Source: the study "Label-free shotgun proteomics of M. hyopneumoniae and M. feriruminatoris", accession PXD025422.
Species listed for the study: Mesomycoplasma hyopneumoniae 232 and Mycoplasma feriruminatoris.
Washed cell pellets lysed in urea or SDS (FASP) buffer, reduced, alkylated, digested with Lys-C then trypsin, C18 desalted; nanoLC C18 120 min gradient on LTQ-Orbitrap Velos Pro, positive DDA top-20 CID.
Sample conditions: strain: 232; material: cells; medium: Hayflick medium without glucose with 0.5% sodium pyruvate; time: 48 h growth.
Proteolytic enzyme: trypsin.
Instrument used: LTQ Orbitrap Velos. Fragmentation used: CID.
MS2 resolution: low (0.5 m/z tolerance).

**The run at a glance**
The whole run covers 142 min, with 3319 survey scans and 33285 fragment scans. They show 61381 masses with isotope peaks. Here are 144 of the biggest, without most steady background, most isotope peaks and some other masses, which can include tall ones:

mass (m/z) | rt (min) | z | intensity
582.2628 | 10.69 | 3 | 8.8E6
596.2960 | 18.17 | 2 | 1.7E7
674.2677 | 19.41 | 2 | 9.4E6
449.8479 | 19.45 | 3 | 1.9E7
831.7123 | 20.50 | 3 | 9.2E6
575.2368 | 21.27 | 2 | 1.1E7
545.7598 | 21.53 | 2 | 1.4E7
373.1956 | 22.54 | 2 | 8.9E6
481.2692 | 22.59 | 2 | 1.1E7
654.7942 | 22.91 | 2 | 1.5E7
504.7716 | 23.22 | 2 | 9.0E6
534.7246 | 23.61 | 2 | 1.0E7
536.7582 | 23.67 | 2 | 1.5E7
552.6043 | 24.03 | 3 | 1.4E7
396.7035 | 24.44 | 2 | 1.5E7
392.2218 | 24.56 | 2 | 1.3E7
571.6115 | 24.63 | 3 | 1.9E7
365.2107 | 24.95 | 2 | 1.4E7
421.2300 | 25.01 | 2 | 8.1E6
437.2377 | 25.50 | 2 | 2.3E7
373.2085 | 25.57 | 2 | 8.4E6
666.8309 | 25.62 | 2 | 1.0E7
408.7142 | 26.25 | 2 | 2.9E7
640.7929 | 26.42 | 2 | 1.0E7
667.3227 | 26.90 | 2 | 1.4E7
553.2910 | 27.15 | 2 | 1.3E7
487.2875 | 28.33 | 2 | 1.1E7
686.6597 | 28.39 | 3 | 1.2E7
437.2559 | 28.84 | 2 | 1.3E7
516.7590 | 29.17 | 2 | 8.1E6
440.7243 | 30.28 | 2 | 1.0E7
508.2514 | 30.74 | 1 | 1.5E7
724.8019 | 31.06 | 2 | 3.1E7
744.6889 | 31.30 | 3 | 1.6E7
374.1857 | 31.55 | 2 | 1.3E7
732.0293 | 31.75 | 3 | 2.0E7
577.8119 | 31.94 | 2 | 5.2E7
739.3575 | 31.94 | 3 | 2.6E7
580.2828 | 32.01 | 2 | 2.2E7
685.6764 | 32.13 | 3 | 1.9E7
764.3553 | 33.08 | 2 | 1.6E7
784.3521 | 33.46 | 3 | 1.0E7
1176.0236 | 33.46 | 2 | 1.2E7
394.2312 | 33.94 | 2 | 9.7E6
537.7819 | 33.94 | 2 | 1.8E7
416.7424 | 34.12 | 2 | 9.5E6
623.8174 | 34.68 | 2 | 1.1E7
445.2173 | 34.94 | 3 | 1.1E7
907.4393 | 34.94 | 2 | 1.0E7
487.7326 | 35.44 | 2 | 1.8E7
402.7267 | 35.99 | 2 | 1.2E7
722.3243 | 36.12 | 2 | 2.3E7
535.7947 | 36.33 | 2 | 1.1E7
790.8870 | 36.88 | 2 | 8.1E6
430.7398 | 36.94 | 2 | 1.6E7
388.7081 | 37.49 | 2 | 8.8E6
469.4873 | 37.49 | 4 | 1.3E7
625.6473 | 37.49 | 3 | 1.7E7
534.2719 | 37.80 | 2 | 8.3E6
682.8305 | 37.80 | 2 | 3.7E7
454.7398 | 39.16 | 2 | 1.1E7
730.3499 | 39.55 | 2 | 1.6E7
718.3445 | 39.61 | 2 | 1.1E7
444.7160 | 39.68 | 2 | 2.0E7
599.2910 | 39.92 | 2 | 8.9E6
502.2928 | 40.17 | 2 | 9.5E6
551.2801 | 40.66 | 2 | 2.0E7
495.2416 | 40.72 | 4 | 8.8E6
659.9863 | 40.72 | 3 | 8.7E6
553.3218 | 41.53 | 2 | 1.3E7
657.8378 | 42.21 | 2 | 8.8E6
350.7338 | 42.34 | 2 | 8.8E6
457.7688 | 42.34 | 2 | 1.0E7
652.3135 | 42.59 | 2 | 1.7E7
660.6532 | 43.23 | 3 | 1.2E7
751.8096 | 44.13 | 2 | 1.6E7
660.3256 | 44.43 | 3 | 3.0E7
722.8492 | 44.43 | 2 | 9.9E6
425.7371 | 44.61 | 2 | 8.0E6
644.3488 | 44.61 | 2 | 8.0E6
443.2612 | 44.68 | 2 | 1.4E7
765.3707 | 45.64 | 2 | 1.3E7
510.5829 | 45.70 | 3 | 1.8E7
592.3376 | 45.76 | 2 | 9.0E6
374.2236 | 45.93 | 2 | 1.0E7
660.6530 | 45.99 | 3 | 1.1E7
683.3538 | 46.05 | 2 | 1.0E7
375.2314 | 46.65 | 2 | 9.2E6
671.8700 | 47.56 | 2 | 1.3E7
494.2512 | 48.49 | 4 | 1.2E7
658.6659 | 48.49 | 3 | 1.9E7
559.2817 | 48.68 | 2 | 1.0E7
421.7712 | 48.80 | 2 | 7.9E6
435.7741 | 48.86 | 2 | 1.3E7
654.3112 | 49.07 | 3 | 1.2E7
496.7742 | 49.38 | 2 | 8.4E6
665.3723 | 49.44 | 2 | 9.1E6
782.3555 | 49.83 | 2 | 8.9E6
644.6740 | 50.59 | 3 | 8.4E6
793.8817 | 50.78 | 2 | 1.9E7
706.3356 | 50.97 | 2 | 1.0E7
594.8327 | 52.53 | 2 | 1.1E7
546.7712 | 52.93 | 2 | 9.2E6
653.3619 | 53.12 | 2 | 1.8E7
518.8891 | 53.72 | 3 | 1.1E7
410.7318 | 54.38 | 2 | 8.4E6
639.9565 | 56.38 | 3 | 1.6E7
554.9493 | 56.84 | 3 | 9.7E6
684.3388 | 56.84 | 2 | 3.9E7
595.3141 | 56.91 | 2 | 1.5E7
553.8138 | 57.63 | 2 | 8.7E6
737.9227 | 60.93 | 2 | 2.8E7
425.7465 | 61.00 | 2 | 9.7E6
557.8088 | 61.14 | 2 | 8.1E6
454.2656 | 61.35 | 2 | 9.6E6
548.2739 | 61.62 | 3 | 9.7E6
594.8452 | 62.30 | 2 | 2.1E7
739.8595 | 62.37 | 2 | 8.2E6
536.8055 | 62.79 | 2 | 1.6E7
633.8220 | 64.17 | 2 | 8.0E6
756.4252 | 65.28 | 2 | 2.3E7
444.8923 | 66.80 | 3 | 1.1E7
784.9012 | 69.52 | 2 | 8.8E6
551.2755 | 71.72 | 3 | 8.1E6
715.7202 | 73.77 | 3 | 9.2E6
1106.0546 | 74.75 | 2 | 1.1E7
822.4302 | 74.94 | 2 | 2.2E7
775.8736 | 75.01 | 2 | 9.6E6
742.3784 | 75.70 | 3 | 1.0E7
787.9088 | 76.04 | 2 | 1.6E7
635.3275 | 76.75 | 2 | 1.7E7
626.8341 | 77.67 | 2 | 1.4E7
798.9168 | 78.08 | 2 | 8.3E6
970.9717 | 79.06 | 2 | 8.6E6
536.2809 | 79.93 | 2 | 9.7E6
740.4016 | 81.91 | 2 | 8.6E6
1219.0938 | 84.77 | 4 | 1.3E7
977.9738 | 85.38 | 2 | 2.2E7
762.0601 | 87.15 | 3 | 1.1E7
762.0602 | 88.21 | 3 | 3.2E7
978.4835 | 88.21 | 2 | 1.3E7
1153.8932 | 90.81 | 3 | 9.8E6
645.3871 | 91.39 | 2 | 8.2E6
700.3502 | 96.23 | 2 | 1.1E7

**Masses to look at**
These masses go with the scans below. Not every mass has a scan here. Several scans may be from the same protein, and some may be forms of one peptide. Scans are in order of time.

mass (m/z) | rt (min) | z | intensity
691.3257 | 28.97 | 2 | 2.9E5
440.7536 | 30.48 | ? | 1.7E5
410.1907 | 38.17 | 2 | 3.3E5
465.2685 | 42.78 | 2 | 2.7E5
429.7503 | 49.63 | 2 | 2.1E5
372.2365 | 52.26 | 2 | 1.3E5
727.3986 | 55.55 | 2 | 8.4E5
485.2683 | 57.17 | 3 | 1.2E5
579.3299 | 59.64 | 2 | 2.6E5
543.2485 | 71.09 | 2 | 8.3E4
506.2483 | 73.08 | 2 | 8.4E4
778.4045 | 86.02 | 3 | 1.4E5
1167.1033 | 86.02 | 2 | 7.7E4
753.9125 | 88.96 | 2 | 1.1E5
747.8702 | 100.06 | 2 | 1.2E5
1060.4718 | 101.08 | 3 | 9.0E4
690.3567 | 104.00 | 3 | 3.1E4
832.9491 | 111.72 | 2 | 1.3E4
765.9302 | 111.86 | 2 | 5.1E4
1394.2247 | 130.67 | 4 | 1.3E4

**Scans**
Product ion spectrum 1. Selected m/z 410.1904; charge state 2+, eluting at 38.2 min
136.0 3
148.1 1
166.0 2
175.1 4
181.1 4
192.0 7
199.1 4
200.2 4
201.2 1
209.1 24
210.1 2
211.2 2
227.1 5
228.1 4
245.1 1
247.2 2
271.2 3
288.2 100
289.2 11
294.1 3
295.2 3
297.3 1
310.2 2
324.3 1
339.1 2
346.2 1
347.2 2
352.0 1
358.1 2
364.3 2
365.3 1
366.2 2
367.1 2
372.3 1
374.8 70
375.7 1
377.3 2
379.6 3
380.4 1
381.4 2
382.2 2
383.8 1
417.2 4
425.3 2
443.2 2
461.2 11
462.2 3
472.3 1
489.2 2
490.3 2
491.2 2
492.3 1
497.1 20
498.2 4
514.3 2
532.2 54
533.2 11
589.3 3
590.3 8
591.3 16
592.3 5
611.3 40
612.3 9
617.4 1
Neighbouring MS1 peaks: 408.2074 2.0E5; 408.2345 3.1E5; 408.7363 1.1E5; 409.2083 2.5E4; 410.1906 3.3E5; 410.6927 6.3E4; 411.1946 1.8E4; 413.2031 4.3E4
Best match: none found

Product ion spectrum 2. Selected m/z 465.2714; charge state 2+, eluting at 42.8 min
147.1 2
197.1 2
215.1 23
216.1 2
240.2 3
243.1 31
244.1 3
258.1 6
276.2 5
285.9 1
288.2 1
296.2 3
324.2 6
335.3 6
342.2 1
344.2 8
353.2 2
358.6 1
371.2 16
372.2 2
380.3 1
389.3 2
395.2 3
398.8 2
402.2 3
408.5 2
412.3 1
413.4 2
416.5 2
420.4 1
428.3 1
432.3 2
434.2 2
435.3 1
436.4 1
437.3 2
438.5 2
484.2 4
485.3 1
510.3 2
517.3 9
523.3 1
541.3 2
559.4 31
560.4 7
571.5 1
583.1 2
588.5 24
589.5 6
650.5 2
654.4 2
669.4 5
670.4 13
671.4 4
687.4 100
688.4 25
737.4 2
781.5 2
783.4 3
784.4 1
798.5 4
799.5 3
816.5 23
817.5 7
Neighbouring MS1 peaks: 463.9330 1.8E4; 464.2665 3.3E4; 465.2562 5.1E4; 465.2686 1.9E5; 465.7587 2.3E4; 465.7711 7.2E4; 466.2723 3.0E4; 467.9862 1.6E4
Best match: IEQIGIEK
Est. probability: 90%
From: tRNA modification GTPase MnmE (mnmE, Q601N0, Mesomycoplasma hyopneumoniae)
Matched peaks:
147.1 2 unassigned
197.1 2 unassigned
215.1 23 a2
216.1 2 unassigned
240.2 3 unassigned
243.1 31 b2
244.1 3 unassigned
258.1 6 y2-H2O
276.2 5 y2
285.9 1 unassigned
288.2 1 unassigned
296.2 3 unassigned
324.2 6 unassigned
335.3 6 unassigned
342.2 1 unassigned
344.2 8 y6²⁺
353.2 2 unassigned
358.6 1 unassigned
371.2 16 b3
372.2 2 unassigned
380.3 1 unassigned
389.3 2 y3
395.2 3 unassigned
398.8 2 unassigned
402.2 3 unassigned
408.5 2 unassigned
412.3 1 unassigned
413.4 2 unassigned
416.5 2 unassigned
420.4 1 unassigned
428.3 1 unassigned
432.3 2 unassigned
434.2 2 unassigned
435.3 1 unassigned
436.4 1 unassigned
437.3 2 unassigned
438.5 2 unassigned
484.2 4 b4
485.3 1 b4+i
510.3 2 unassigned
517.3 9 unassigned
523.3 1 unassigned
541.3 2 unassigned
559.4 31 y5
560.4 7 y5+i
571.5 1 unassigned
583.1 2 unassigned
588.5 24 unassigned
589.5 6 unassigned
650.5 2 unassigned
654.4 2 b6
669.4 5 y6-H2O
670.4 13 y6-NH3
671.4 4 y6-NH3+i
687.4 100 y6
688.4 25 y6+i
737.4 2 unassigned
781.5 2 unassigned
783.4 3 b7
784.4 1 b7+i
798.5 4 y7-H2O
799.5 3 unassigned
816.5 23 y7
817.5 7 y7+i

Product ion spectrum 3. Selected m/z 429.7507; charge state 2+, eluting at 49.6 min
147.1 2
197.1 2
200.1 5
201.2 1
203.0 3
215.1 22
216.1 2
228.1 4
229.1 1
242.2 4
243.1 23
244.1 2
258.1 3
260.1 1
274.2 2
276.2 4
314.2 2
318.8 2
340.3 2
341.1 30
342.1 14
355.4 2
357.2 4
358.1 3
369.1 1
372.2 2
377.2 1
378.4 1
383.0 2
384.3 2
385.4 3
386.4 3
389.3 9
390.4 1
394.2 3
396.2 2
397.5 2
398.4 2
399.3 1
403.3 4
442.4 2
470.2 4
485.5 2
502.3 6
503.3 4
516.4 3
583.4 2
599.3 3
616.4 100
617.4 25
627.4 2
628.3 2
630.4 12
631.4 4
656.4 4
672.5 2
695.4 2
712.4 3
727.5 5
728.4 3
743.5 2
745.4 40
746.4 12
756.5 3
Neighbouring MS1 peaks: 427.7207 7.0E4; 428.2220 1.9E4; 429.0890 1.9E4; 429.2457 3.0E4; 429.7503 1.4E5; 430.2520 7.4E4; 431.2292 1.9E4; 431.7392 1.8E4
Best match: IENLLEK
Est. probability: 99%
From: tRNA modification GTPase MnmE (mnmE, Q601N0, Mesomycoplasma hyopneumoniae)
Matched peaks:
147.1 2 y1
197.1 2 unassigned
200.1 5 unassigned
201.2 1 unassigned
203.0 3 unassigned
215.1 22 a2
216.1 2 unassigned
228.1 4 unassigned
229.1 1 unassigned
242.2 4 unassigned
243.1 23 b2
244.1 2 unassigned
258.1 3 y2-H2O
260.1 1 unassigned
274.2 2 unassigned
276.2 4 y2
314.2 2 unassigned
318.8 2 unassigned
340.3 2 unassigned
341.1 30 unassigned
342.1 14 unassigned
355.4 2 unassigned
357.2 4 b3
358.1 3 unassigned
369.1 1 unassigned
372.2 2 y3-NH3
377.2 1 unassigned
378.4 1 unassigned
383.0 2 unassigned
384.3 2 unassigned
385.4 3 unassigned
386.4 3 unassigned
389.3 9 y3
390.4 1 y3+i
394.2 3 unassigned
396.2 2 unassigned
397.5 2 unassigned
398.4 2 unassigned
399.3 1 unassigned
403.3 4 unassigned
442.4 2 unassigned
470.2 4 b4
485.5 2 unassigned
502.3 6 y4
503.3 4 unassigned
516.4 3 unassigned
583.4 2 unassigned
599.3 3 y5-NH3
616.4 100 y5
617.4 25 y5+i
627.4 2 unassigned
628.3 2 unassigned
630.4 12 unassigned
631.4 4 unassigned
656.4 4 unassigned
672.5 2 unassigned
695.4 2 unassigned
712.4 3 b6
727.5 5 y6-H2O
728.4 3 unassigned
743.5 2 unassigned
745.4 40 y6
746.4 12 y6+i
756.5 3 unassigned

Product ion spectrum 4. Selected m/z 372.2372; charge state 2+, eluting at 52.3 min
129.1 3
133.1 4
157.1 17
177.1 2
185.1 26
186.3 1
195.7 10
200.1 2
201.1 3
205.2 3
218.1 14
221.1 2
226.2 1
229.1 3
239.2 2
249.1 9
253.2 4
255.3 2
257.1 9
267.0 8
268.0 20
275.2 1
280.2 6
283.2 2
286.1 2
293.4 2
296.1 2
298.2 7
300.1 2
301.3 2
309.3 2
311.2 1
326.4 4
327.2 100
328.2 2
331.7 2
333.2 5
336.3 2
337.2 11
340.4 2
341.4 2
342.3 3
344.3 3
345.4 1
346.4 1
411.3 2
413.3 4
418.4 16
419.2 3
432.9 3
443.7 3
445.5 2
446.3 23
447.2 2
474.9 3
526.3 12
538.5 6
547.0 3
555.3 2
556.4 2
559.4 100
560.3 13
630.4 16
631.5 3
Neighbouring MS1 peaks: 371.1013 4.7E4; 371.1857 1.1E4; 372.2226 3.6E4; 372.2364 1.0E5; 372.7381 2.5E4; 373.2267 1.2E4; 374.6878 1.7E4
Best match: LAILDAK
Est. probability: 99%
From: tRNA modification GTPase MnmE (mnmE, Q601N0, Mesomycoplasma hyopneumoniae)
Matched peaks:
129.1 3 y1-H2O
133.1 4 unassigned
157.1 17 a2
177.1 2 unassigned
185.1 26 b2
186.3 1 unassigned
195.7 10 unassigned
200.1 2 y2-H2O
201.1 3 y2-NH3
205.2 3 unassigned
218.1 14 y2
221.1 2 unassigned
226.2 1 unassigned
229.1 3 unassigned
239.2 2 unassigned
249.1 9 unassigned
253.2 4 unassigned
255.3 2 unassigned
257.1 9 unassigned
267.0 8 unassigned
268.0 20 unassigned
275.2 1 unassigned
280.2 6 unassigned
283.2 2 unassigned
286.1 2 unassigned
293.4 2 unassigned
296.1 2 unassigned
298.2 7 b3
300.1 2 unassigned
301.3 2 unassigned
309.3 2 unassigned
311.2 1 unassigned
326.4 4 unassigned
327.2 100 unassigned
328.2 2 unassigned
331.7 2 unassigned
333.2 5 y3
336.3 2 unassigned
337.2 11 unassigned
340.4 2 unassigned
341.4 2 unassigned
342.3 3 unassigned
344.3 3 unassigned
345.4 1 unassigned
346.4 1 unassigned
411.3 2 b4
413.3 4 unassigned
418.4 16 unassigned
419.2 3 unassigned
432.9 3 unassigned
443.7 3 unassigned
445.5 2 unassigned
446.3 23 y4
447.2 2 y4+i
474.9 3 unassigned
526.3 12 b5
538.5 6 unassigned
547.0 3 unassigned
555.3 2 unassigned
556.4 2 unassigned
559.4 100 y5
560.3 13 y5+i
630.4 16 y6
631.5 3 y6+i

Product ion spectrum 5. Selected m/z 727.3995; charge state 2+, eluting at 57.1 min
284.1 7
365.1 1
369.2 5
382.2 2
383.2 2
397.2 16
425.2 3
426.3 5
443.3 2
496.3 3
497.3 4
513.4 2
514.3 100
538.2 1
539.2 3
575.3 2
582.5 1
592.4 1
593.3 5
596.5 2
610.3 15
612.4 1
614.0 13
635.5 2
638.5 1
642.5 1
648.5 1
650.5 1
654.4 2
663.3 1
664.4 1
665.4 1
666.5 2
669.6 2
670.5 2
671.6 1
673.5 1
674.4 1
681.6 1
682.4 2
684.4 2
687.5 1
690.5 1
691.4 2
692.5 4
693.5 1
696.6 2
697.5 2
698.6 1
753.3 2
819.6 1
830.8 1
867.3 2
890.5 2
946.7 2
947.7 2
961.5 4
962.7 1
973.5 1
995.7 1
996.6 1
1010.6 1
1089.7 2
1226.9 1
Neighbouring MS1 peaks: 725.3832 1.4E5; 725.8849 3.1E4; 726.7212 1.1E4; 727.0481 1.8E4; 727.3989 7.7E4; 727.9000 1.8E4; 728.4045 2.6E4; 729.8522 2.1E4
Best match: VQHQAALNQFLGK
Est. probability: 90%
From: tRNA modification GTPase MnmE (mnmE, Q601N0, Mesomycoplasma hyopneumoniae)
Matched peaks:
284.1 7 unassigned
365.1 1 unassigned
369.2 5 unassigned
382.2 2 unassigned
383.2 2 unassigned
397.2 16 unassigned
425.2 3 unassigned
426.3 5 unassigned
443.3 2 unassigned
496.3 3 unassigned
497.3 4 unassigned
513.4 2 unassigned
514.3 100 unassigned
538.2 1 unassigned
539.2 3 unassigned
575.3 2 y5-NH3
582.5 1 unassigned
592.4 1 unassigned
593.3 5 unassigned
596.5 2 unassigned
610.3 15 unassigned
612.4 1 unassigned
614.0 13 y11²⁺
635.5 2 b6
638.5 1 unassigned
642.5 1 unassigned
648.5 1 unassigned
650.5 1 unassigned
654.4 2 unassigned
663.3 1 unassigned
664.4 1 unassigned
665.4 1 unassigned
666.5 2 unassigned
669.6 2 unassigned
670.5 2 unassigned
671.6 1 unassigned
673.5 1 unassigned
674.4 1 unassigned
681.6 1 unassigned
682.4 2 unassigned
684.4 2 unassigned
687.5 1 unassigned
690.5 1 unassigned
691.4 2 unassigned
692.5 4 unassigned
693.5 1 unassigned
696.6 2 unassigned
697.5 2 unassigned
698.6 1 unassigned
753.3 2 unassigned
819.6 1 unassigned
830.8 1 unassigned
867.3 2 unassigned
890.5 2 y8
946.7 2 unassigned
947.7 2 unassigned
961.5 4 y9
962.7 1 y9+i
973.5 1 unassigned
995.7 1 unassigned
996.6 1 unassigned
1010.6 1 unassigned
1089.7 2 unassigned
1226.9 1 unassigned

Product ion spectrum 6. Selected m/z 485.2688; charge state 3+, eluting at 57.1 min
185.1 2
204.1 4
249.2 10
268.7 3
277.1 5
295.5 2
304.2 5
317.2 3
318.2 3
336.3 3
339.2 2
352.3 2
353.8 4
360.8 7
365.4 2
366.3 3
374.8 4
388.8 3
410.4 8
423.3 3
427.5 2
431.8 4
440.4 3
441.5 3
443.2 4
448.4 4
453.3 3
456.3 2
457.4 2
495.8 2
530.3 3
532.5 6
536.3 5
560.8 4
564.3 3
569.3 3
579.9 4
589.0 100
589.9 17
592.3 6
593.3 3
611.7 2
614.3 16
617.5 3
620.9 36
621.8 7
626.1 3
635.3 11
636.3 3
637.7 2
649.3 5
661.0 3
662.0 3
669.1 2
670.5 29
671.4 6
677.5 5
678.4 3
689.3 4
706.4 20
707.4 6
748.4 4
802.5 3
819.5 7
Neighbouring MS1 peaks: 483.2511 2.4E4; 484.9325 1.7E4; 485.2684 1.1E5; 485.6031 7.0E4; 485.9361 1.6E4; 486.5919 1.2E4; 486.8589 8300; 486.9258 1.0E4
Best match: VQHQAALNQFLGK
Est. probability: 99%
From: tRNA modification GTPase MnmE (mnmE, Q601N0, Mesomycoplasma hyopneumoniae)
Matched peaks:
185.1 2 unassigned
204.1 4 y2
249.2 10 unassigned
268.7 3 unassigned
277.1 5 unassigned
295.5 2 unassigned
304.2 5 unassigned
317.2 3 y3
318.2 3 unassigned
336.3 3 unassigned
339.2 2 unassigned
352.3 2 unassigned
353.8 4 unassigned
360.8 7 unassigned
365.4 2 unassigned
366.3 3 unassigned
374.8 4 unassigned
388.8 3 unassigned
410.4 8 unassigned
423.3 3 unassigned
427.5 2 unassigned
431.8 4 unassigned
440.4 3 unassigned
441.5 3 unassigned
443.2 4 unassigned
448.4 4 unassigned
453.3 3 unassigned
456.3 2 unassigned
457.4 2 unassigned
495.8 2 unassigned
530.3 3 unassigned
532.5 6 unassigned
536.3 5 unassigned
560.8 4 unassigned
564.3 3 b5
569.3 3 unassigned
579.9 4 unassigned
589.0 100 unassigned
589.9 17 unassigned
592.3 6 y5
593.3 3 y5+i
611.7 2 unassigned
614.3 16 y11²⁺
617.5 3 unassigned
620.9 36 unassigned
621.8 7 unassigned
626.1 3 unassigned
635.3 11 b6
636.3 3 b6+i
637.7 2 unassigned
649.3 5 unassigned
661.0 3 unassigned
662.0 3 unassigned
669.1 2 unassigned
670.5 29 unassigned
671.4 6 unassigned
677.5 5 unassigned
678.4 3 unassigned
689.3 4 unassigned
706.4 20 y6
707.4 6 y6+i
748.4 4 b7
802.5 3 unassigned
819.5 7 y7

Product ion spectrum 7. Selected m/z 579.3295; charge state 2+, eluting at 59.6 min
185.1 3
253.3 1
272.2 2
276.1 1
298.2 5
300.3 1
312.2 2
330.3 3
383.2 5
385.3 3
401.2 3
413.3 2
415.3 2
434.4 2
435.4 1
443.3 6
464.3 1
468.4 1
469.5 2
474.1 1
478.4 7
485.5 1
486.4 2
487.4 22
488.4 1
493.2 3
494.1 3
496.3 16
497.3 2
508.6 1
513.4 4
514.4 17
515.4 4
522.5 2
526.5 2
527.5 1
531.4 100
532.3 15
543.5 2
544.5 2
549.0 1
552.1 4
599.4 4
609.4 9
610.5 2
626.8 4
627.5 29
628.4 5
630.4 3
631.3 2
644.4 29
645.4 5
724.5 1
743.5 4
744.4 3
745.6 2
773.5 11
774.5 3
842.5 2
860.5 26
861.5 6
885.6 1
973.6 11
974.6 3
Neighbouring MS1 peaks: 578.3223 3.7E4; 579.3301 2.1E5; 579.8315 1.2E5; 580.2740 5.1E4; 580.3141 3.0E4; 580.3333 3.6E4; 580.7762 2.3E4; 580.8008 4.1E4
Best match: AIISEIPGTTR
Est. probability: 99%
From: tRNA modification GTPase MnmE (mnmE, Q601N0, Mesomycoplasma hyopneumoniae)
Matched peaks:
185.1 3 b2
253.3 1 unassigned
272.2 2 unassigned
276.1 1 unassigned
298.2 5 b3
300.3 1 unassigned
312.2 2 unassigned
330.3 3 unassigned
383.2 5 unassigned
385.3 3 b4
401.2 3 unassigned
413.3 2 unassigned
415.3 2 unassigned
434.4 2 y4
435.4 1 unassigned
443.3 6 unassigned
464.3 1 unassigned
468.4 1 unassigned
469.5 2 unassigned
474.1 1 unassigned
478.4 7 unassigned
485.5 1 unassigned
486.4 2 unassigned
487.4 22 y9²⁺
488.4 1 unassigned
493.2 3 unassigned
494.1 3 unassigned
496.3 16 b5-H2O
497.3 2 b5-H2O+i
508.6 1 unassigned
513.4 4 y5-H2O
514.4 17 b5
515.4 4 b5+i
522.5 2 unassigned
526.5 2 unassigned
527.5 1 unassigned
531.4 100 y5
532.3 15 y5+i
543.5 2 unassigned
544.5 2 unassigned
549.0 1 unassigned
552.1 4 unassigned
599.4 4 a6
609.4 9 b6-H2O
610.5 2 b6-H2O+i
626.8 4 unassigned
627.5 29 b6
628.4 5 b6+i
630.4 3 unassigned
631.3 2 unassigned
644.4 29 y6
645.4 5 y6+i
724.5 1 b7
743.5 4 unassigned
744.4 3 unassigned
745.6 2 unassigned
773.5 11 y7
774.5 3 y7+i
842.5 2 y8-H2O
860.5 26 y8
861.5 6 y8+i
885.6 1 unassigned
973.6 11 y9
974.6 3 y9+i

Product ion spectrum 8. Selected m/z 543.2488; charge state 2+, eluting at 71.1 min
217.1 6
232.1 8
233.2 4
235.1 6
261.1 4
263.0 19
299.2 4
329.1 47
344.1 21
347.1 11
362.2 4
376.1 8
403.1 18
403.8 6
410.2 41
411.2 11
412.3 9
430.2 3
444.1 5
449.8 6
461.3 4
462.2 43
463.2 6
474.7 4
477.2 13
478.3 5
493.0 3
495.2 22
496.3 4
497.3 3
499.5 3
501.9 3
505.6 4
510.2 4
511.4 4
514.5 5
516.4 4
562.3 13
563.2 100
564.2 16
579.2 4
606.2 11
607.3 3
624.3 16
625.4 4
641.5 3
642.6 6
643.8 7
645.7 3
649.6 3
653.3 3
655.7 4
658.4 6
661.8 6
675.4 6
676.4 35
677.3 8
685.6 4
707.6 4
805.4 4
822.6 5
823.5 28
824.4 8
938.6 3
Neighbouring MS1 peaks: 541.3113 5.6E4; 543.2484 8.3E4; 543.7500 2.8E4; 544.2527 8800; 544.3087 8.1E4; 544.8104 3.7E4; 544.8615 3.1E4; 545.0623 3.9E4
Best match: unknown

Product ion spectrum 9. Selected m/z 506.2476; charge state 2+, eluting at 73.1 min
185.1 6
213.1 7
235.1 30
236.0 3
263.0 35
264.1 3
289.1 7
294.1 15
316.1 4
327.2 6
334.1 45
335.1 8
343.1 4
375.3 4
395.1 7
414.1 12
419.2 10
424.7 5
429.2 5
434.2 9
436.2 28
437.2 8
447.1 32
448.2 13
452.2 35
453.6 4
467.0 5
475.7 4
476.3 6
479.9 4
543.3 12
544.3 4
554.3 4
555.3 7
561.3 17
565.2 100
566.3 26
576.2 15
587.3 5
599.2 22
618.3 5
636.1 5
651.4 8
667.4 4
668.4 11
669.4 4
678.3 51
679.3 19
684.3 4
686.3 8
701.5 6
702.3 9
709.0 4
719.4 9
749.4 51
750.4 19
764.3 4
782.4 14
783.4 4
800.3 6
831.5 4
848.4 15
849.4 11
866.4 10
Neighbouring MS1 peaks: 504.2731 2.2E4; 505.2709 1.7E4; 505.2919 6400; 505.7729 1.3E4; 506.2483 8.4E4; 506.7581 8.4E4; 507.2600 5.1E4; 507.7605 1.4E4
Best match: DFAIEFNR
Est. probability: 99%
From: Segregation and condensation protein B (mhp654, Q5ZZQ3, Mesomycoplasma hyopneumoniae)
Matched peaks:
185.1 6 unassigned
213.1 7 unassigned
235.1 30 a2
236.0 3 unassigned
263.0 35 b2
264.1 3 unassigned
289.1 7 y2
294.1 15 unassigned
316.1 4 b3-H2O
327.2 6 unassigned
334.1 45 b3
335.1 8 unassigned
343.1 4 unassigned
375.3 4 y6²⁺
395.1 7 unassigned
414.1 12 unassigned
419.2 10 y3-NH3 or a4
424.7 5 unassigned
429.2 5 b4-H2O
434.2 9 unassigned
436.2 28 y3
437.2 8 y3+i
447.1 32 b4
448.2 13 b4+i
452.2 35 unassigned
453.6 4 unassigned
467.0 5 unassigned
475.7 4 unassigned
476.3 6 unassigned
479.9 4 unassigned
543.3 12 unassigned
544.3 4 unassigned
554.3 4 unassigned
555.3 7 unassigned
561.3 17 unassigned
565.2 100 y4
566.3 26 y4+i
576.2 15 b5
587.3 5 unassigned
599.2 22 unassigned
618.3 5 unassigned
636.1 5 unassigned
651.4 8 unassigned
667.4 4 unassigned
668.4 11 unassigned
669.4 4 unassigned
678.3 51 y5
679.3 19 y5+i
684.3 4 unassigned
686.3 8 unassigned
701.5 6 unassigned
702.3 9 unassigned
709.0 4 unassigned
719.4 9 unassigned
749.4 51 y6
750.4 19 y6+i
764.3 4 unassigned
782.4 14 unassigned
783.4 4 unassigned
800.3 6 unassigned
831.5 4 unassigned
848.4 15 unassigned
849.4 11 unassigned
866.4 10 unassigned

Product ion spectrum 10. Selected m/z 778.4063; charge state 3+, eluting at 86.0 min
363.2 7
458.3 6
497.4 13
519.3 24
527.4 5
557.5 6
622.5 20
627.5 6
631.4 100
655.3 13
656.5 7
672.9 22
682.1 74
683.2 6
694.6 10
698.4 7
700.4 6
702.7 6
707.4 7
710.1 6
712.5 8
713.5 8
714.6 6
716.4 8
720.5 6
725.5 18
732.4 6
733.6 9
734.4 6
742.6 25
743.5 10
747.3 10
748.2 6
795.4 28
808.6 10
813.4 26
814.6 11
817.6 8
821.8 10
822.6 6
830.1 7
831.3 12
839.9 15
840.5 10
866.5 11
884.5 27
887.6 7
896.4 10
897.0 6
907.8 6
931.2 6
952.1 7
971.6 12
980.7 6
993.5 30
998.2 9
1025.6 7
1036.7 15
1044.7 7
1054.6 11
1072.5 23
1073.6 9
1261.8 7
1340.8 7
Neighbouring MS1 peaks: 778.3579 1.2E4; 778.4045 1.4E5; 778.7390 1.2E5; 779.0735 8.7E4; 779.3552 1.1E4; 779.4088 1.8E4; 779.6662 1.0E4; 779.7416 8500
Best match: GIIEELGTASTPGNPTLYGVTSR
Est. probability: 99%
From: Segregation and condensation protein B (mhp654, Q5ZZQ3, Mesomycoplasma hyopneumoniae)
Matched peaks:
363.2 7 y3
458.3 6 unassigned
497.4 13 y9²⁺
519.3 24 y5
527.4 5 unassigned
557.5 6 unassigned
622.5 20 y12-H2O²⁺
627.5 6 unassigned
631.4 100 y12²⁺
655.3 13 b6
656.5 7 b6+i
672.9 22 y13-H2O²⁺
682.1 74 y13²⁺ or y6
683.2 6 unassigned
694.6 10 unassigned
698.4 7 unassigned
700.4 6 unassigned
702.7 6 unassigned
707.4 7 unassigned
710.1 6 unassigned
712.5 8 unassigned
713.5 8 unassigned
714.6 6 unassigned
716.4 8 y14-H2O²⁺
720.5 6 unassigned
725.5 18 y14²⁺
732.4 6 unassigned
733.6 9 unassigned
734.4 6 unassigned
742.6 25 unassigned
743.5 10 unassigned
747.3 10 unassigned
748.2 6 unassigned
795.4 28 y7
808.6 10 unassigned
813.4 26 b8
814.6 11 unassigned
817.6 8 b17-H2O²⁺
821.8 10 unassigned
822.6 6 unassigned
830.1 7 unassigned
831.3 12 unassigned
839.9 15 y17²⁺
840.5 10 unassigned
866.5 11 b9-H2O
884.5 27 b9
887.6 7 y18-H2O²⁺
896.4 10 y8 or y18²⁺
897.0 6 unassigned
907.8 6 unassigned
931.2 6 unassigned
952.1 7 y19-H2O²⁺
971.6 12 b10
980.7 6 unassigned
993.5 30 y9
998.2 9 unassigned
1025.6 7 y20²⁺
1036.7 15 b21²⁺
1044.7 7 unassigned
1054.6 11 unassigned
1072.5 23 b11
1073.6 9 b11+i
1261.8 7 unassigned
1340.8 7 b14

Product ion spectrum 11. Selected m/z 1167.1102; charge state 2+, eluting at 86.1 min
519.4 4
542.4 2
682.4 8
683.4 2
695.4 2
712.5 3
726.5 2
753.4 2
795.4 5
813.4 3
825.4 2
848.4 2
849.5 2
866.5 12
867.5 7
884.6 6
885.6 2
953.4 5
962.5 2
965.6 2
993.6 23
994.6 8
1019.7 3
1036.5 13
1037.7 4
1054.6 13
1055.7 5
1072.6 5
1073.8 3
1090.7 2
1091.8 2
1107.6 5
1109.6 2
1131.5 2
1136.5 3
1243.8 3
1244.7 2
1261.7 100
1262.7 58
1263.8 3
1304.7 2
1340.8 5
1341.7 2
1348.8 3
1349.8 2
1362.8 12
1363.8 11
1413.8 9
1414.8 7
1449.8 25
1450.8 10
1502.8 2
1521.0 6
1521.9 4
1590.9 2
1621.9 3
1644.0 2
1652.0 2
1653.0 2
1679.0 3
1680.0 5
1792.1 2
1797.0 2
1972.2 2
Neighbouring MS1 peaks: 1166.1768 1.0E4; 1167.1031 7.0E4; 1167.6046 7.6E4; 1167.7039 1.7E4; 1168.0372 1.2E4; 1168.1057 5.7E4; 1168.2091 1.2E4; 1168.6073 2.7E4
Same neutral mass as scan 10, in a different charge state and at about the same time. Shared peaks include scan 10's b8, b9, b11, b14, y5 and y9.
Best match: GIIEELGTASTPGNPTLYGVTSR
Est. probability: 90%
From: Segregation and condensation protein B (mhp654, Q5ZZQ3, Mesomycoplasma hyopneumoniae)
Matched peaks:
519.4 4 y5
542.4 2 b5
682.4 8 y6
683.4 2 y6+i
695.4 2 b7-NH3
712.5 3 b7
726.5 2 unassigned
753.4 2 unassigned
795.4 5 unassigned
813.4 3 b8
825.4 2 unassigned
848.4 2 unassigned
849.5 2 unassigned
866.5 12 b9-H2O
867.5 7 unassigned
884.6 6 b9
885.6 2 b9+i
953.4 5 b10-H2O
962.5 2 unassigned
965.6 2 unassigned
993.6 23 y9
994.6 8 y9+i
1019.7 3 unassigned
1036.5 13 unassigned
1037.7 4 unassigned
1054.6 13 b11-H2O
1055.7 5 b11-H2O+i
1072.6 5 b11
1073.8 3 b11+i
1090.7 2 y10-NH3
1091.8 2 unassigned
1107.6 5 y10
1109.6 2 unassigned
1131.5 2 unassigned
1136.5 3 unassigned
1243.8 3 y12-H2O
1244.7 2 unassigned
1261.7 100 y12
1262.7 58 y12+i
1263.8 3 unassigned
1304.7 2 unassigned
1340.8 5 b14
1341.7 2 b14+i
1348.8 3 unassigned
1349.8 2 unassigned
1362.8 12 y13
1363.8 11 y13+i
1413.8 9 unassigned
1414.8 7 unassigned
1449.8 25 y14
1450.8 10 y14+i
1502.8 2 y15-H2O
1521.0 6 unassigned
1521.9 4 unassigned
1590.9 2 unassigned
1621.9 3 y16
1644.0 2 unassigned
1652.0 2 b17
1653.0 2 b17+i
1679.0 3 y17
1680.0 5 unassigned
1792.1 2 y18
1797.0 2 b18-H2O
1972.2 2 unassigned

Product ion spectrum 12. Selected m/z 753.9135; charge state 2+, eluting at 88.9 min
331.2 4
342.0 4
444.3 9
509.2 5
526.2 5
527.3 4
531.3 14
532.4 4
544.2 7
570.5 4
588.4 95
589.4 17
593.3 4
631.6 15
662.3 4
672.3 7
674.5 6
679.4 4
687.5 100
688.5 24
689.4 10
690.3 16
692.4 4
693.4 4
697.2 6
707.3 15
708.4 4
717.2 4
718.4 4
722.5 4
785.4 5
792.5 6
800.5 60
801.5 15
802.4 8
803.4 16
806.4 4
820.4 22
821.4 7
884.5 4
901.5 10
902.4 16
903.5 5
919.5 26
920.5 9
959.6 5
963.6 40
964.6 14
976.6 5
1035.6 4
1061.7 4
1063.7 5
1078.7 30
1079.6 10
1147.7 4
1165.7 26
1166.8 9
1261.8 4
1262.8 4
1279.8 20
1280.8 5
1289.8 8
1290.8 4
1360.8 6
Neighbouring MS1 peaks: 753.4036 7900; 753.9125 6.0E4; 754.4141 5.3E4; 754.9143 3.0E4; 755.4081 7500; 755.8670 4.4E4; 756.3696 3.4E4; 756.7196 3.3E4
Best match: GGINSDYIVGSLLAK
Est. probability: 99%
From: Segregation and condensation protein B (mhp654, Q5ZZQ3, Mesomycoplasma hyopneumoniae)
Matched peaks:
331.2 4 y3
342.0 4 unassigned
444.3 9 y4
509.2 5 unassigned
526.2 5 b6-H2O
527.3 4 unassigned
531.3 14 y5
532.4 4 y5+i
544.2 7 b6
570.5 4 unassigned
588.4 95 y6
589.4 17 y6+i
593.3 4 unassigned
631.6 15 y12-H2O²⁺
662.3 4 unassigned
672.3 7 unassigned
674.5 6 unassigned
679.4 4 unassigned
687.5 100 y7
688.5 24 y7+i
689.4 10 unassigned
690.3 16 b7-NH3
692.4 4 unassigned
693.4 4 unassigned
697.2 6 unassigned
707.3 15 b7
708.4 4 b7+i
717.2 4 unassigned
718.4 4 unassigned
722.5 4 unassigned
785.4 5 unassigned
792.5 6 unassigned
800.5 60 y8
801.5 15 y8+i
802.4 8 unassigned
803.4 16 b8-NH3
806.4 4 unassigned
820.4 22 b8
821.4 7 b8+i
884.5 4 unassigned
901.5 10 b9-H2O
902.4 16 b9-NH3
903.5 5 b9-NH3+i
919.5 26 b9
920.5 9 b9+i
959.6 5 b10-NH3
963.6 40 y9
964.6 14 y9+i
976.6 5 b10
1035.6 4 a11
1061.7 4 y10-NH3
1063.7 5 b11
1078.7 30 y10
1079.6 10 y10+i
1147.7 4 y11-H2O
1165.7 26 y11
1166.8 9 y11+i
1261.8 4 unassigned
1262.8 4 unassigned
1279.8 20 y12
1280.8 5 y12+i
1289.8 8 b13
1290.8 4 b13+i
1360.8 6 b14

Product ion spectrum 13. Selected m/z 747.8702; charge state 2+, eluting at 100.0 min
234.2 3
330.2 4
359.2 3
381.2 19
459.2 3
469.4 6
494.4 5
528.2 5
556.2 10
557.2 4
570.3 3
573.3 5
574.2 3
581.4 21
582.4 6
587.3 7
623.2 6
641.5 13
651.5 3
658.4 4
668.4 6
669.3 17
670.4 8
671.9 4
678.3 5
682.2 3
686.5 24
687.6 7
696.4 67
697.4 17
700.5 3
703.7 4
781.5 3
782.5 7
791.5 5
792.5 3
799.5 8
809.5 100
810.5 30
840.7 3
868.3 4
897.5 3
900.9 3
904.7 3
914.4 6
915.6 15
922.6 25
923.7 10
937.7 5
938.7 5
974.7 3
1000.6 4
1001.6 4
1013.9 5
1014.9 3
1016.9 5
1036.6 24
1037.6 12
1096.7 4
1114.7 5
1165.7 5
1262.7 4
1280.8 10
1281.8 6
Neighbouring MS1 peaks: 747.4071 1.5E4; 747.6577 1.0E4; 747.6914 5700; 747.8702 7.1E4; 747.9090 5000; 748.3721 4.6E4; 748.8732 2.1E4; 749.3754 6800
Best match: VDDENLLDSIFSK
Est. probability: 99%
From: tRNA modification GTPase MnmE (mnmE, Q601N0, Mesomycoplasma hyopneumoniae)
Matched peaks:
234.2 3 y2
330.2 4 b3
359.2 3 unassigned
381.2 19 y3
459.2 3 b4
469.4 6 unassigned
494.4 5 y4
528.2 5 unassigned
556.2 10 b5-NH3
557.2 4 b5-NH3+i
570.3 3 unassigned
573.3 5 b5
574.2 3 unassigned
581.4 21 y5
582.4 6 y5+i
587.3 7 unassigned
623.2 6 unassigned
641.5 13 unassigned
651.5 3 unassigned
658.4 4 unassigned
668.4 6 b6-H2O
669.3 17 b6-NH3
670.4 8 b6-NH3+i
671.9 4 unassigned
678.3 5 unassigned
682.2 3 unassigned
686.5 24 b6
687.6 7 b6+i
696.4 67 y6
697.4 17 y6+i
700.5 3 unassigned
703.7 4 unassigned
781.5 3 b7-H2O
782.5 7 b7-NH3
791.5 5 y7-H2O
792.5 3 unassigned
799.5 8 b7
809.5 100 y7
810.5 30 y7+i
840.7 3 unassigned
868.3 4 unassigned
897.5 3 b8-NH3
900.9 3 unassigned
904.7 3 y8-H2O
914.4 6 b8
915.6 15 unassigned
922.6 25 y8
923.7 10 y8+i
937.7 5 unassigned
938.7 5 unassigned
974.7 3 unassigned
1000.6 4 unassigned
1001.6 4 unassigned
1013.9 5 unassigned
1014.9 3 unassigned
1016.9 5 unassigned
1036.6 24 y9
1037.6 12 y9+i
1096.7 4 b10-H2O
1114.7 5 b10
1165.7 5 y10
1262.7 4 y11-H2O
1280.8 10 y11
1281.8 6 y11+i

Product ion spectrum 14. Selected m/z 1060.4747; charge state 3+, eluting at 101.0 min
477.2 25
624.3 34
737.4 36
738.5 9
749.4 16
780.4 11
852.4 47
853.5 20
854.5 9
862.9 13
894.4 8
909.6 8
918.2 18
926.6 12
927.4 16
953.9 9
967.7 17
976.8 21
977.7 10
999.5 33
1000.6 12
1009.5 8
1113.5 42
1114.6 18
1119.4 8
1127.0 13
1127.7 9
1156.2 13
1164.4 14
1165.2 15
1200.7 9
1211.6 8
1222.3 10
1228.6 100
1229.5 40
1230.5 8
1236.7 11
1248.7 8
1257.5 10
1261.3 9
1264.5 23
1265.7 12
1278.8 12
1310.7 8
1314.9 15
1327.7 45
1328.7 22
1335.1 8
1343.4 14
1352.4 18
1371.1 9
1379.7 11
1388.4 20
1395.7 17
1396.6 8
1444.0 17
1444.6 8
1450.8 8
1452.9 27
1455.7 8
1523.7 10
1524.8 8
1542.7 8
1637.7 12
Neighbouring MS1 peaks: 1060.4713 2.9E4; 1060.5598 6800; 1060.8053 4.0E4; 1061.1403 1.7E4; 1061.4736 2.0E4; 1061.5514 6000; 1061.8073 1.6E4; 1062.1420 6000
Best match: FQEFDLFSHEDQNSQVDNFDLFSSQR
Est. probability: 99%
From: Segregation and condensation protein B (mhp654, Q5ZZQ3, Mesomycoplasma hyopneumoniae)
Matched peaks:
477.2 25 y4
624.3 34 y5
737.4 36 y6
738.5 9 y6+i
749.4 16 unassigned
780.4 11 b6
852.4 47 y7
853.5 20 y7+i
854.5 9 unassigned
862.9 13 b14²⁺
894.4 8 unassigned
909.6 8 unassigned
918.2 18 unassigned
926.6 12 unassigned
927.4 16 b7
953.9 9 unassigned
967.7 17 unassigned
976.8 21 b16²⁺
977.7 10 unassigned
999.5 33 y8
1000.6 12 y8+i
1009.5 8 unassigned
1113.5 42 y9
1114.6 18 y9+i
1119.4 8 unassigned
1127.0 13 y19²⁺
1127.7 9 unassigned
1156.2 13 unassigned
1164.4 14 b19²⁺
1165.2 15 unassigned
1200.7 9 y20²⁺
1211.6 8 y10-NH3
1222.3 10 b20²⁺
1228.6 100 y10
1229.5 40 y10+i
1230.5 8 unassigned
1236.7 11 unassigned
1248.7 8 unassigned
1257.5 10 y21²⁺
1261.3 9 unassigned
1264.5 23 unassigned
1265.7 12 unassigned
1278.8 12 b21²⁺
1310.7 8 y11-NH3
1314.9 15 y22²⁺
1327.7 45 y11
1328.7 22 y11+i
1335.1 8 unassigned
1343.4 14 unassigned
1352.4 18 b22²⁺
1371.1 9 unassigned
1379.7 11 unassigned
1388.4 20 y23²⁺
1395.7 17 b11 or b23²⁺
1396.6 8 unassigned
1444.0 17 unassigned
1444.6 8 unassigned
1450.8 8 unassigned
1452.9 27 y24²⁺
1455.7 8 y12
1523.7 10 b12
1524.8 8 b12+i
1542.7 8 y13
1637.7 12 b13

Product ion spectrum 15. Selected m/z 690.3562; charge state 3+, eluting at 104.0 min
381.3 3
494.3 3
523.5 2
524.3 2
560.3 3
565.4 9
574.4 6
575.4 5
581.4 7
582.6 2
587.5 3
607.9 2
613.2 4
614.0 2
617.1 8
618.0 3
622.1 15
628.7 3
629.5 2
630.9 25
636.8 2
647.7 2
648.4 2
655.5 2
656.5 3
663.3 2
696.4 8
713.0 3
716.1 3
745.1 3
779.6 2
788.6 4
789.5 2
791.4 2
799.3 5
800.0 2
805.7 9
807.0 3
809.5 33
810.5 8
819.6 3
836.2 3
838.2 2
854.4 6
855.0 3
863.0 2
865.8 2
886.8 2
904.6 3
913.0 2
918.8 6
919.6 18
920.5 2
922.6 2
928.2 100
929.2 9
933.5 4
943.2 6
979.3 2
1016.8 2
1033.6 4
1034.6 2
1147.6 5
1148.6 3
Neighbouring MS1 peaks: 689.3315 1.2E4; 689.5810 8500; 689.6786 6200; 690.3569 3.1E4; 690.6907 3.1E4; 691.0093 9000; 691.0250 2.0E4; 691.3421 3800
Against scan 13, the neutral mass is about 574.32 Da heavier. Recurring here: that scan's y3, y4, y5, y6, y7 and y8. Moved by the same mass: that scan's b4 to 1033.6 (b9 here), b5 to 1147.6 (b10 here).
Best match: TIFGRVDDENLLDSIFSK
Est. probability: 99%
From: tRNA modification GTPase MnmE (mnmE, Q601N0, Mesomycoplasma hyopneumoniae)
Matched peaks:
381.3 3 y3
494.3 3 y4
523.5 2 unassigned
524.3 2 unassigned
560.3 3 unassigned
565.4 9 b10-H2O²⁺
574.4 6 unassigned
575.4 5 unassigned
581.4 7 y5
582.6 2 y5+i
587.5 3 unassigned
607.9 2 unassigned
613.2 4 unassigned
614.0 2 unassigned
617.1 8 unassigned
618.0 3 unassigned
622.1 15 b11-H2O²⁺
628.7 3 unassigned
629.5 2 unassigned
630.9 25 b11²⁺
636.8 2 unassigned
647.7 2 unassigned
648.4 2 unassigned
655.5 2 unassigned
656.5 3 unassigned
663.3 2 unassigned
696.4 8 y6
713.0 3 unassigned
716.1 3 unassigned
745.1 3 b13²⁺
779.6 2 unassigned
788.6 4 b14²⁺
789.5 2 unassigned
791.4 2 unassigned
799.3 5 unassigned
800.0 2 unassigned
805.7 9 unassigned
807.0 3 unassigned
809.5 33 y7
810.5 8 y7+i
819.6 3 unassigned
836.2 3 unassigned
838.2 2 unassigned
854.4 6 unassigned
855.0 3 unassigned
863.0 2 unassigned
865.8 2 unassigned
886.8 2 unassigned
904.6 3 unassigned
913.0 2 unassigned
918.8 6 unassigned
919.6 18 unassigned
920.5 2 unassigned
922.6 2 y8
928.2 100 y16²⁺
929.2 9 unassigned
933.5 4 unassigned
943.2 6 unassigned
979.3 2 unassigned
1016.8 2 unassigned
1033.6 4 b9
1034.6 2 b9+i
1147.6 5 b10
1148.6 3 unassigned

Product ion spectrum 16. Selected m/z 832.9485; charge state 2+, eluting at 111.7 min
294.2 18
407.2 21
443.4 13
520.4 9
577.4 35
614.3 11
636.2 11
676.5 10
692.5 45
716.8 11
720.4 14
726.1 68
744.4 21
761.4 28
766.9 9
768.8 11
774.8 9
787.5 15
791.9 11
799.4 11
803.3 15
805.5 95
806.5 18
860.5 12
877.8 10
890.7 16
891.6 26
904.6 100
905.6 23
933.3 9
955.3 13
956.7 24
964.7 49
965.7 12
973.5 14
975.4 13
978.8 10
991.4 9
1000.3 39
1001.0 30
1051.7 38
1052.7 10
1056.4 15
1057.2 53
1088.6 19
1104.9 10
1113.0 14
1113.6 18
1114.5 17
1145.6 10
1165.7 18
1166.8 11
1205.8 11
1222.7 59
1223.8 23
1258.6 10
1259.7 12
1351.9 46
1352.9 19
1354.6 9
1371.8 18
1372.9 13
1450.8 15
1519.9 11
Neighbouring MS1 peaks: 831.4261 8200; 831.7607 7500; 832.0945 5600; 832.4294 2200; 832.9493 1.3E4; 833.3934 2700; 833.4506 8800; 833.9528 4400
Best match: DVVEGNFVLDGLLFK
Est. probability: 99%
From: tRNA modification GTPase MnmE (mnmE, Q601N0, Mesomycoplasma hyopneumoniae)
Matched peaks:
294.2 18 y2
407.2 21 y3
443.4 13 b4
520.4 9 y4
577.4 35 y5
614.3 11 b6
636.2 11 unassigned
676.5 10 y12²⁺
692.5 45 y6
716.8 11 unassigned
720.4 14 unassigned
726.1 68 y13²⁺
744.4 21 b7-NH3
761.4 28 b7
766.9 9 unassigned
768.8 11 unassigned
774.8 9 unassigned
787.5 15 y7-H2O
791.9 11 unassigned
799.4 11 unassigned
803.3 15 unassigned
805.5 95 y7
806.5 18 y7+i
860.5 12 b8
877.8 10 unassigned
890.7 16 unassigned
891.6 26 unassigned
904.6 100 y8
905.6 23 y8+i
933.3 9 unassigned
955.3 13 unassigned
956.7 24 unassigned
964.7 49 unassigned
965.7 12 unassigned
973.5 14 b9
975.4 13 unassigned
978.8 10 unassigned
991.4 9 unassigned
1000.3 39 unassigned
1001.0 30 unassigned
1051.7 38 y9
1052.7 10 y9+i
1056.4 15 unassigned
1057.2 53 unassigned
1088.6 19 b10
1104.9 10 unassigned
1113.0 14 unassigned
1113.6 18 unassigned
1114.5 17 unassigned
1145.6 10 b11
1165.7 18 y10
1166.8 11 y10+i
1205.8 11 unassigned
1222.7 59 y11
1223.8 23 y11+i
1258.6 10 b12
1259.7 12 unassigned
1351.9 46 y12
1352.9 19 y12+i
1354.6 9 unassigned
1371.8 18 b13
1372.9 13 b13+i
1450.8 15 y13
1519.9 11 unassigned

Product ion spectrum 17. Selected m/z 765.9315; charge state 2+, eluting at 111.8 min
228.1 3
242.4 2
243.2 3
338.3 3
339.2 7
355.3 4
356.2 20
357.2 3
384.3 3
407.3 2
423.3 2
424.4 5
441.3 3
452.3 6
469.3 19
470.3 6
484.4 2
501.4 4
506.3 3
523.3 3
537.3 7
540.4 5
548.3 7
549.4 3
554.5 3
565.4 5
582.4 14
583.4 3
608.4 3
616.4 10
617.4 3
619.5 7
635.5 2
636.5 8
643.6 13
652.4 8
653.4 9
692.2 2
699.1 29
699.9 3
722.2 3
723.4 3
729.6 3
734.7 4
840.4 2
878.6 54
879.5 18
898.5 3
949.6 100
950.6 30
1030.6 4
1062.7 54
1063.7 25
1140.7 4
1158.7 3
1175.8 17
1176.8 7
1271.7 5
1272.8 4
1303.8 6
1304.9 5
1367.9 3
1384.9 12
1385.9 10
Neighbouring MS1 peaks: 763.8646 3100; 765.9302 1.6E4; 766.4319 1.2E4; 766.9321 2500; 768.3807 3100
Best match: INQLLADFDQLIK
Est. probability: 99%
From: tRNA modification GTPase MnmE (mnmE, Q601N0, Mesomycoplasma hyopneumoniae)
Matched peaks:
228.1 3 b2
242.4 2 unassigned
243.2 3 y2-NH3
338.3 3 b3-H2O
339.2 7 b3-NH3
355.3 4 y3-H2O
356.2 20 b3
357.2 3 b3+i
384.3 3 unassigned
407.3 2 unassigned
423.3 2 unassigned
424.4 5 unassigned
441.3 3 a4
452.3 6 b4-NH3
469.3 19 b4
470.3 6 b4+i
484.4 2 y4-NH3
501.4 4 y4
506.3 3 unassigned
523.3 3 unassigned
537.3 7 unassigned
540.4 5 unassigned
548.3 7 unassigned
549.4 3 unassigned
554.5 3 a5
565.4 5 b5-NH3
582.4 14 b5
583.4 3 b5+i
608.4 3 unassigned
616.4 10 y5
617.4 3 y5+i
619.5 7 unassigned
635.5 2 b6-H2O
636.5 8 b6-NH3
643.6 13 y11-H2O²⁺
652.4 8 y11²⁺
653.4 9 b6
692.2 2 unassigned
699.1 29 unassigned
699.9 3 unassigned
722.2 3 unassigned
723.4 3 unassigned
729.6 3 unassigned
734.7 4 unassigned
840.4 2 unassigned
878.6 54 y7
879.5 18 y7+i
898.5 3 b8-NH3
949.6 100 y8
950.6 30 y8+i
1030.6 4 b9
1062.7 54 y9
1063.7 25 y9+i
1140.7 4 b10-H2O
1158.7 3 unassigned
1175.8 17 y10
1176.8 7 y10+i
1271.7 5 b11
1272.8 4 b11+i
1303.8 6 y11
1304.9 5 y11+i
1367.9 3 b12-NH3
1384.9 12 b12
1385.9 10 b12+i

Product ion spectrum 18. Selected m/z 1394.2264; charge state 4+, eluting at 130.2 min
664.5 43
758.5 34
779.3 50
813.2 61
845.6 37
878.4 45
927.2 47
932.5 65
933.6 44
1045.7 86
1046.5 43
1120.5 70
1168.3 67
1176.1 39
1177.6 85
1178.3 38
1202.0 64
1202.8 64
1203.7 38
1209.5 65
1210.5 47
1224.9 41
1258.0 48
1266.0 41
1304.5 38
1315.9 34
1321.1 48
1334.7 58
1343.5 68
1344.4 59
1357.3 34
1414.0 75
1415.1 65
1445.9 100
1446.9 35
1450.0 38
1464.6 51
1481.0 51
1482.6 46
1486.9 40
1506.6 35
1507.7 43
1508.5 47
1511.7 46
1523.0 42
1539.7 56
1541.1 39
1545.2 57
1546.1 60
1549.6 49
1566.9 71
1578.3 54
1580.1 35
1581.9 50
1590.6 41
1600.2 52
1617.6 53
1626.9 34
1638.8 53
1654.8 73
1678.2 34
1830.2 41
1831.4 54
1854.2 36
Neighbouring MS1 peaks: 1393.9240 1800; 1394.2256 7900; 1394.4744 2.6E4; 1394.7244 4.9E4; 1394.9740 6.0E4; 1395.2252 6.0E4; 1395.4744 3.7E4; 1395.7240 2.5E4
Best match: unassigned

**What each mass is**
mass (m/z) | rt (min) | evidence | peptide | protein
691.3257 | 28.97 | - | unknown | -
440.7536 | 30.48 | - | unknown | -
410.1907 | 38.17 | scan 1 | unknown | -
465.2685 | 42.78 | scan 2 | IEQIGIEK | mnmE
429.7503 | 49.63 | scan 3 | IENLLEK | mnmE
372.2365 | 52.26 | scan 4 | LAILDAK | mnmE
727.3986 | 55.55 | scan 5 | VQHQAALNQFLGK | mnmE
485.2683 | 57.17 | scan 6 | VQHQAALNQFLGK | mnmE
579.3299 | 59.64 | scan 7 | AIISEIPGTTR | mnmE
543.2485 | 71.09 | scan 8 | unknown | -
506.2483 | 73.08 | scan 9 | DFAIEFNR | mhp654
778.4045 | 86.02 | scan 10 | GIIEELGTASTPGNPTLYGVTSR | mhp654
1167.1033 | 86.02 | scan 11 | GIIEELGTASTPGNPTLYGVTSR | mhp654
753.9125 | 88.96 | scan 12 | GGINSDYIVGSLLAK | mhp654
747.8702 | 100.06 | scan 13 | VDDENLLDSIFSK | mnmE
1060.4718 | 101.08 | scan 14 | FQEFDLFSHEDQNSQVDNFDLFSSQR | mhp654
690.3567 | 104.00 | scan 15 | TIFGRVDDENLLDSIFSK | mnmE
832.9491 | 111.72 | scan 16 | DVVEGNFVLDGLLFK | mnmE
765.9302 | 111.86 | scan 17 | INQLLADFDQLIK | mnmE
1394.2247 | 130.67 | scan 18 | unknown | -

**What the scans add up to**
- Scans 2, 3, 4, 5, 6, 7, 13, 15, 16 and 17: 9 peptides of tRNA modification GTPase MnmE (mnmE, Q601N0, Mesomycoplasma hyopneumoniae). These scans cover residues 138-150, 193-205, 242-267, 281-288, 354-360, 389-395 and 420-437 of its 442 residues.
- Scans 9, 10, 11, 12 and 14: 4 peptides of Segregation and condensation protein B (mhp654, Q5ZZQ3, Mesomycoplasma hyopneumoniae). These scans cover residues 41-48, 113-150 and 166-191 of its 195 residues.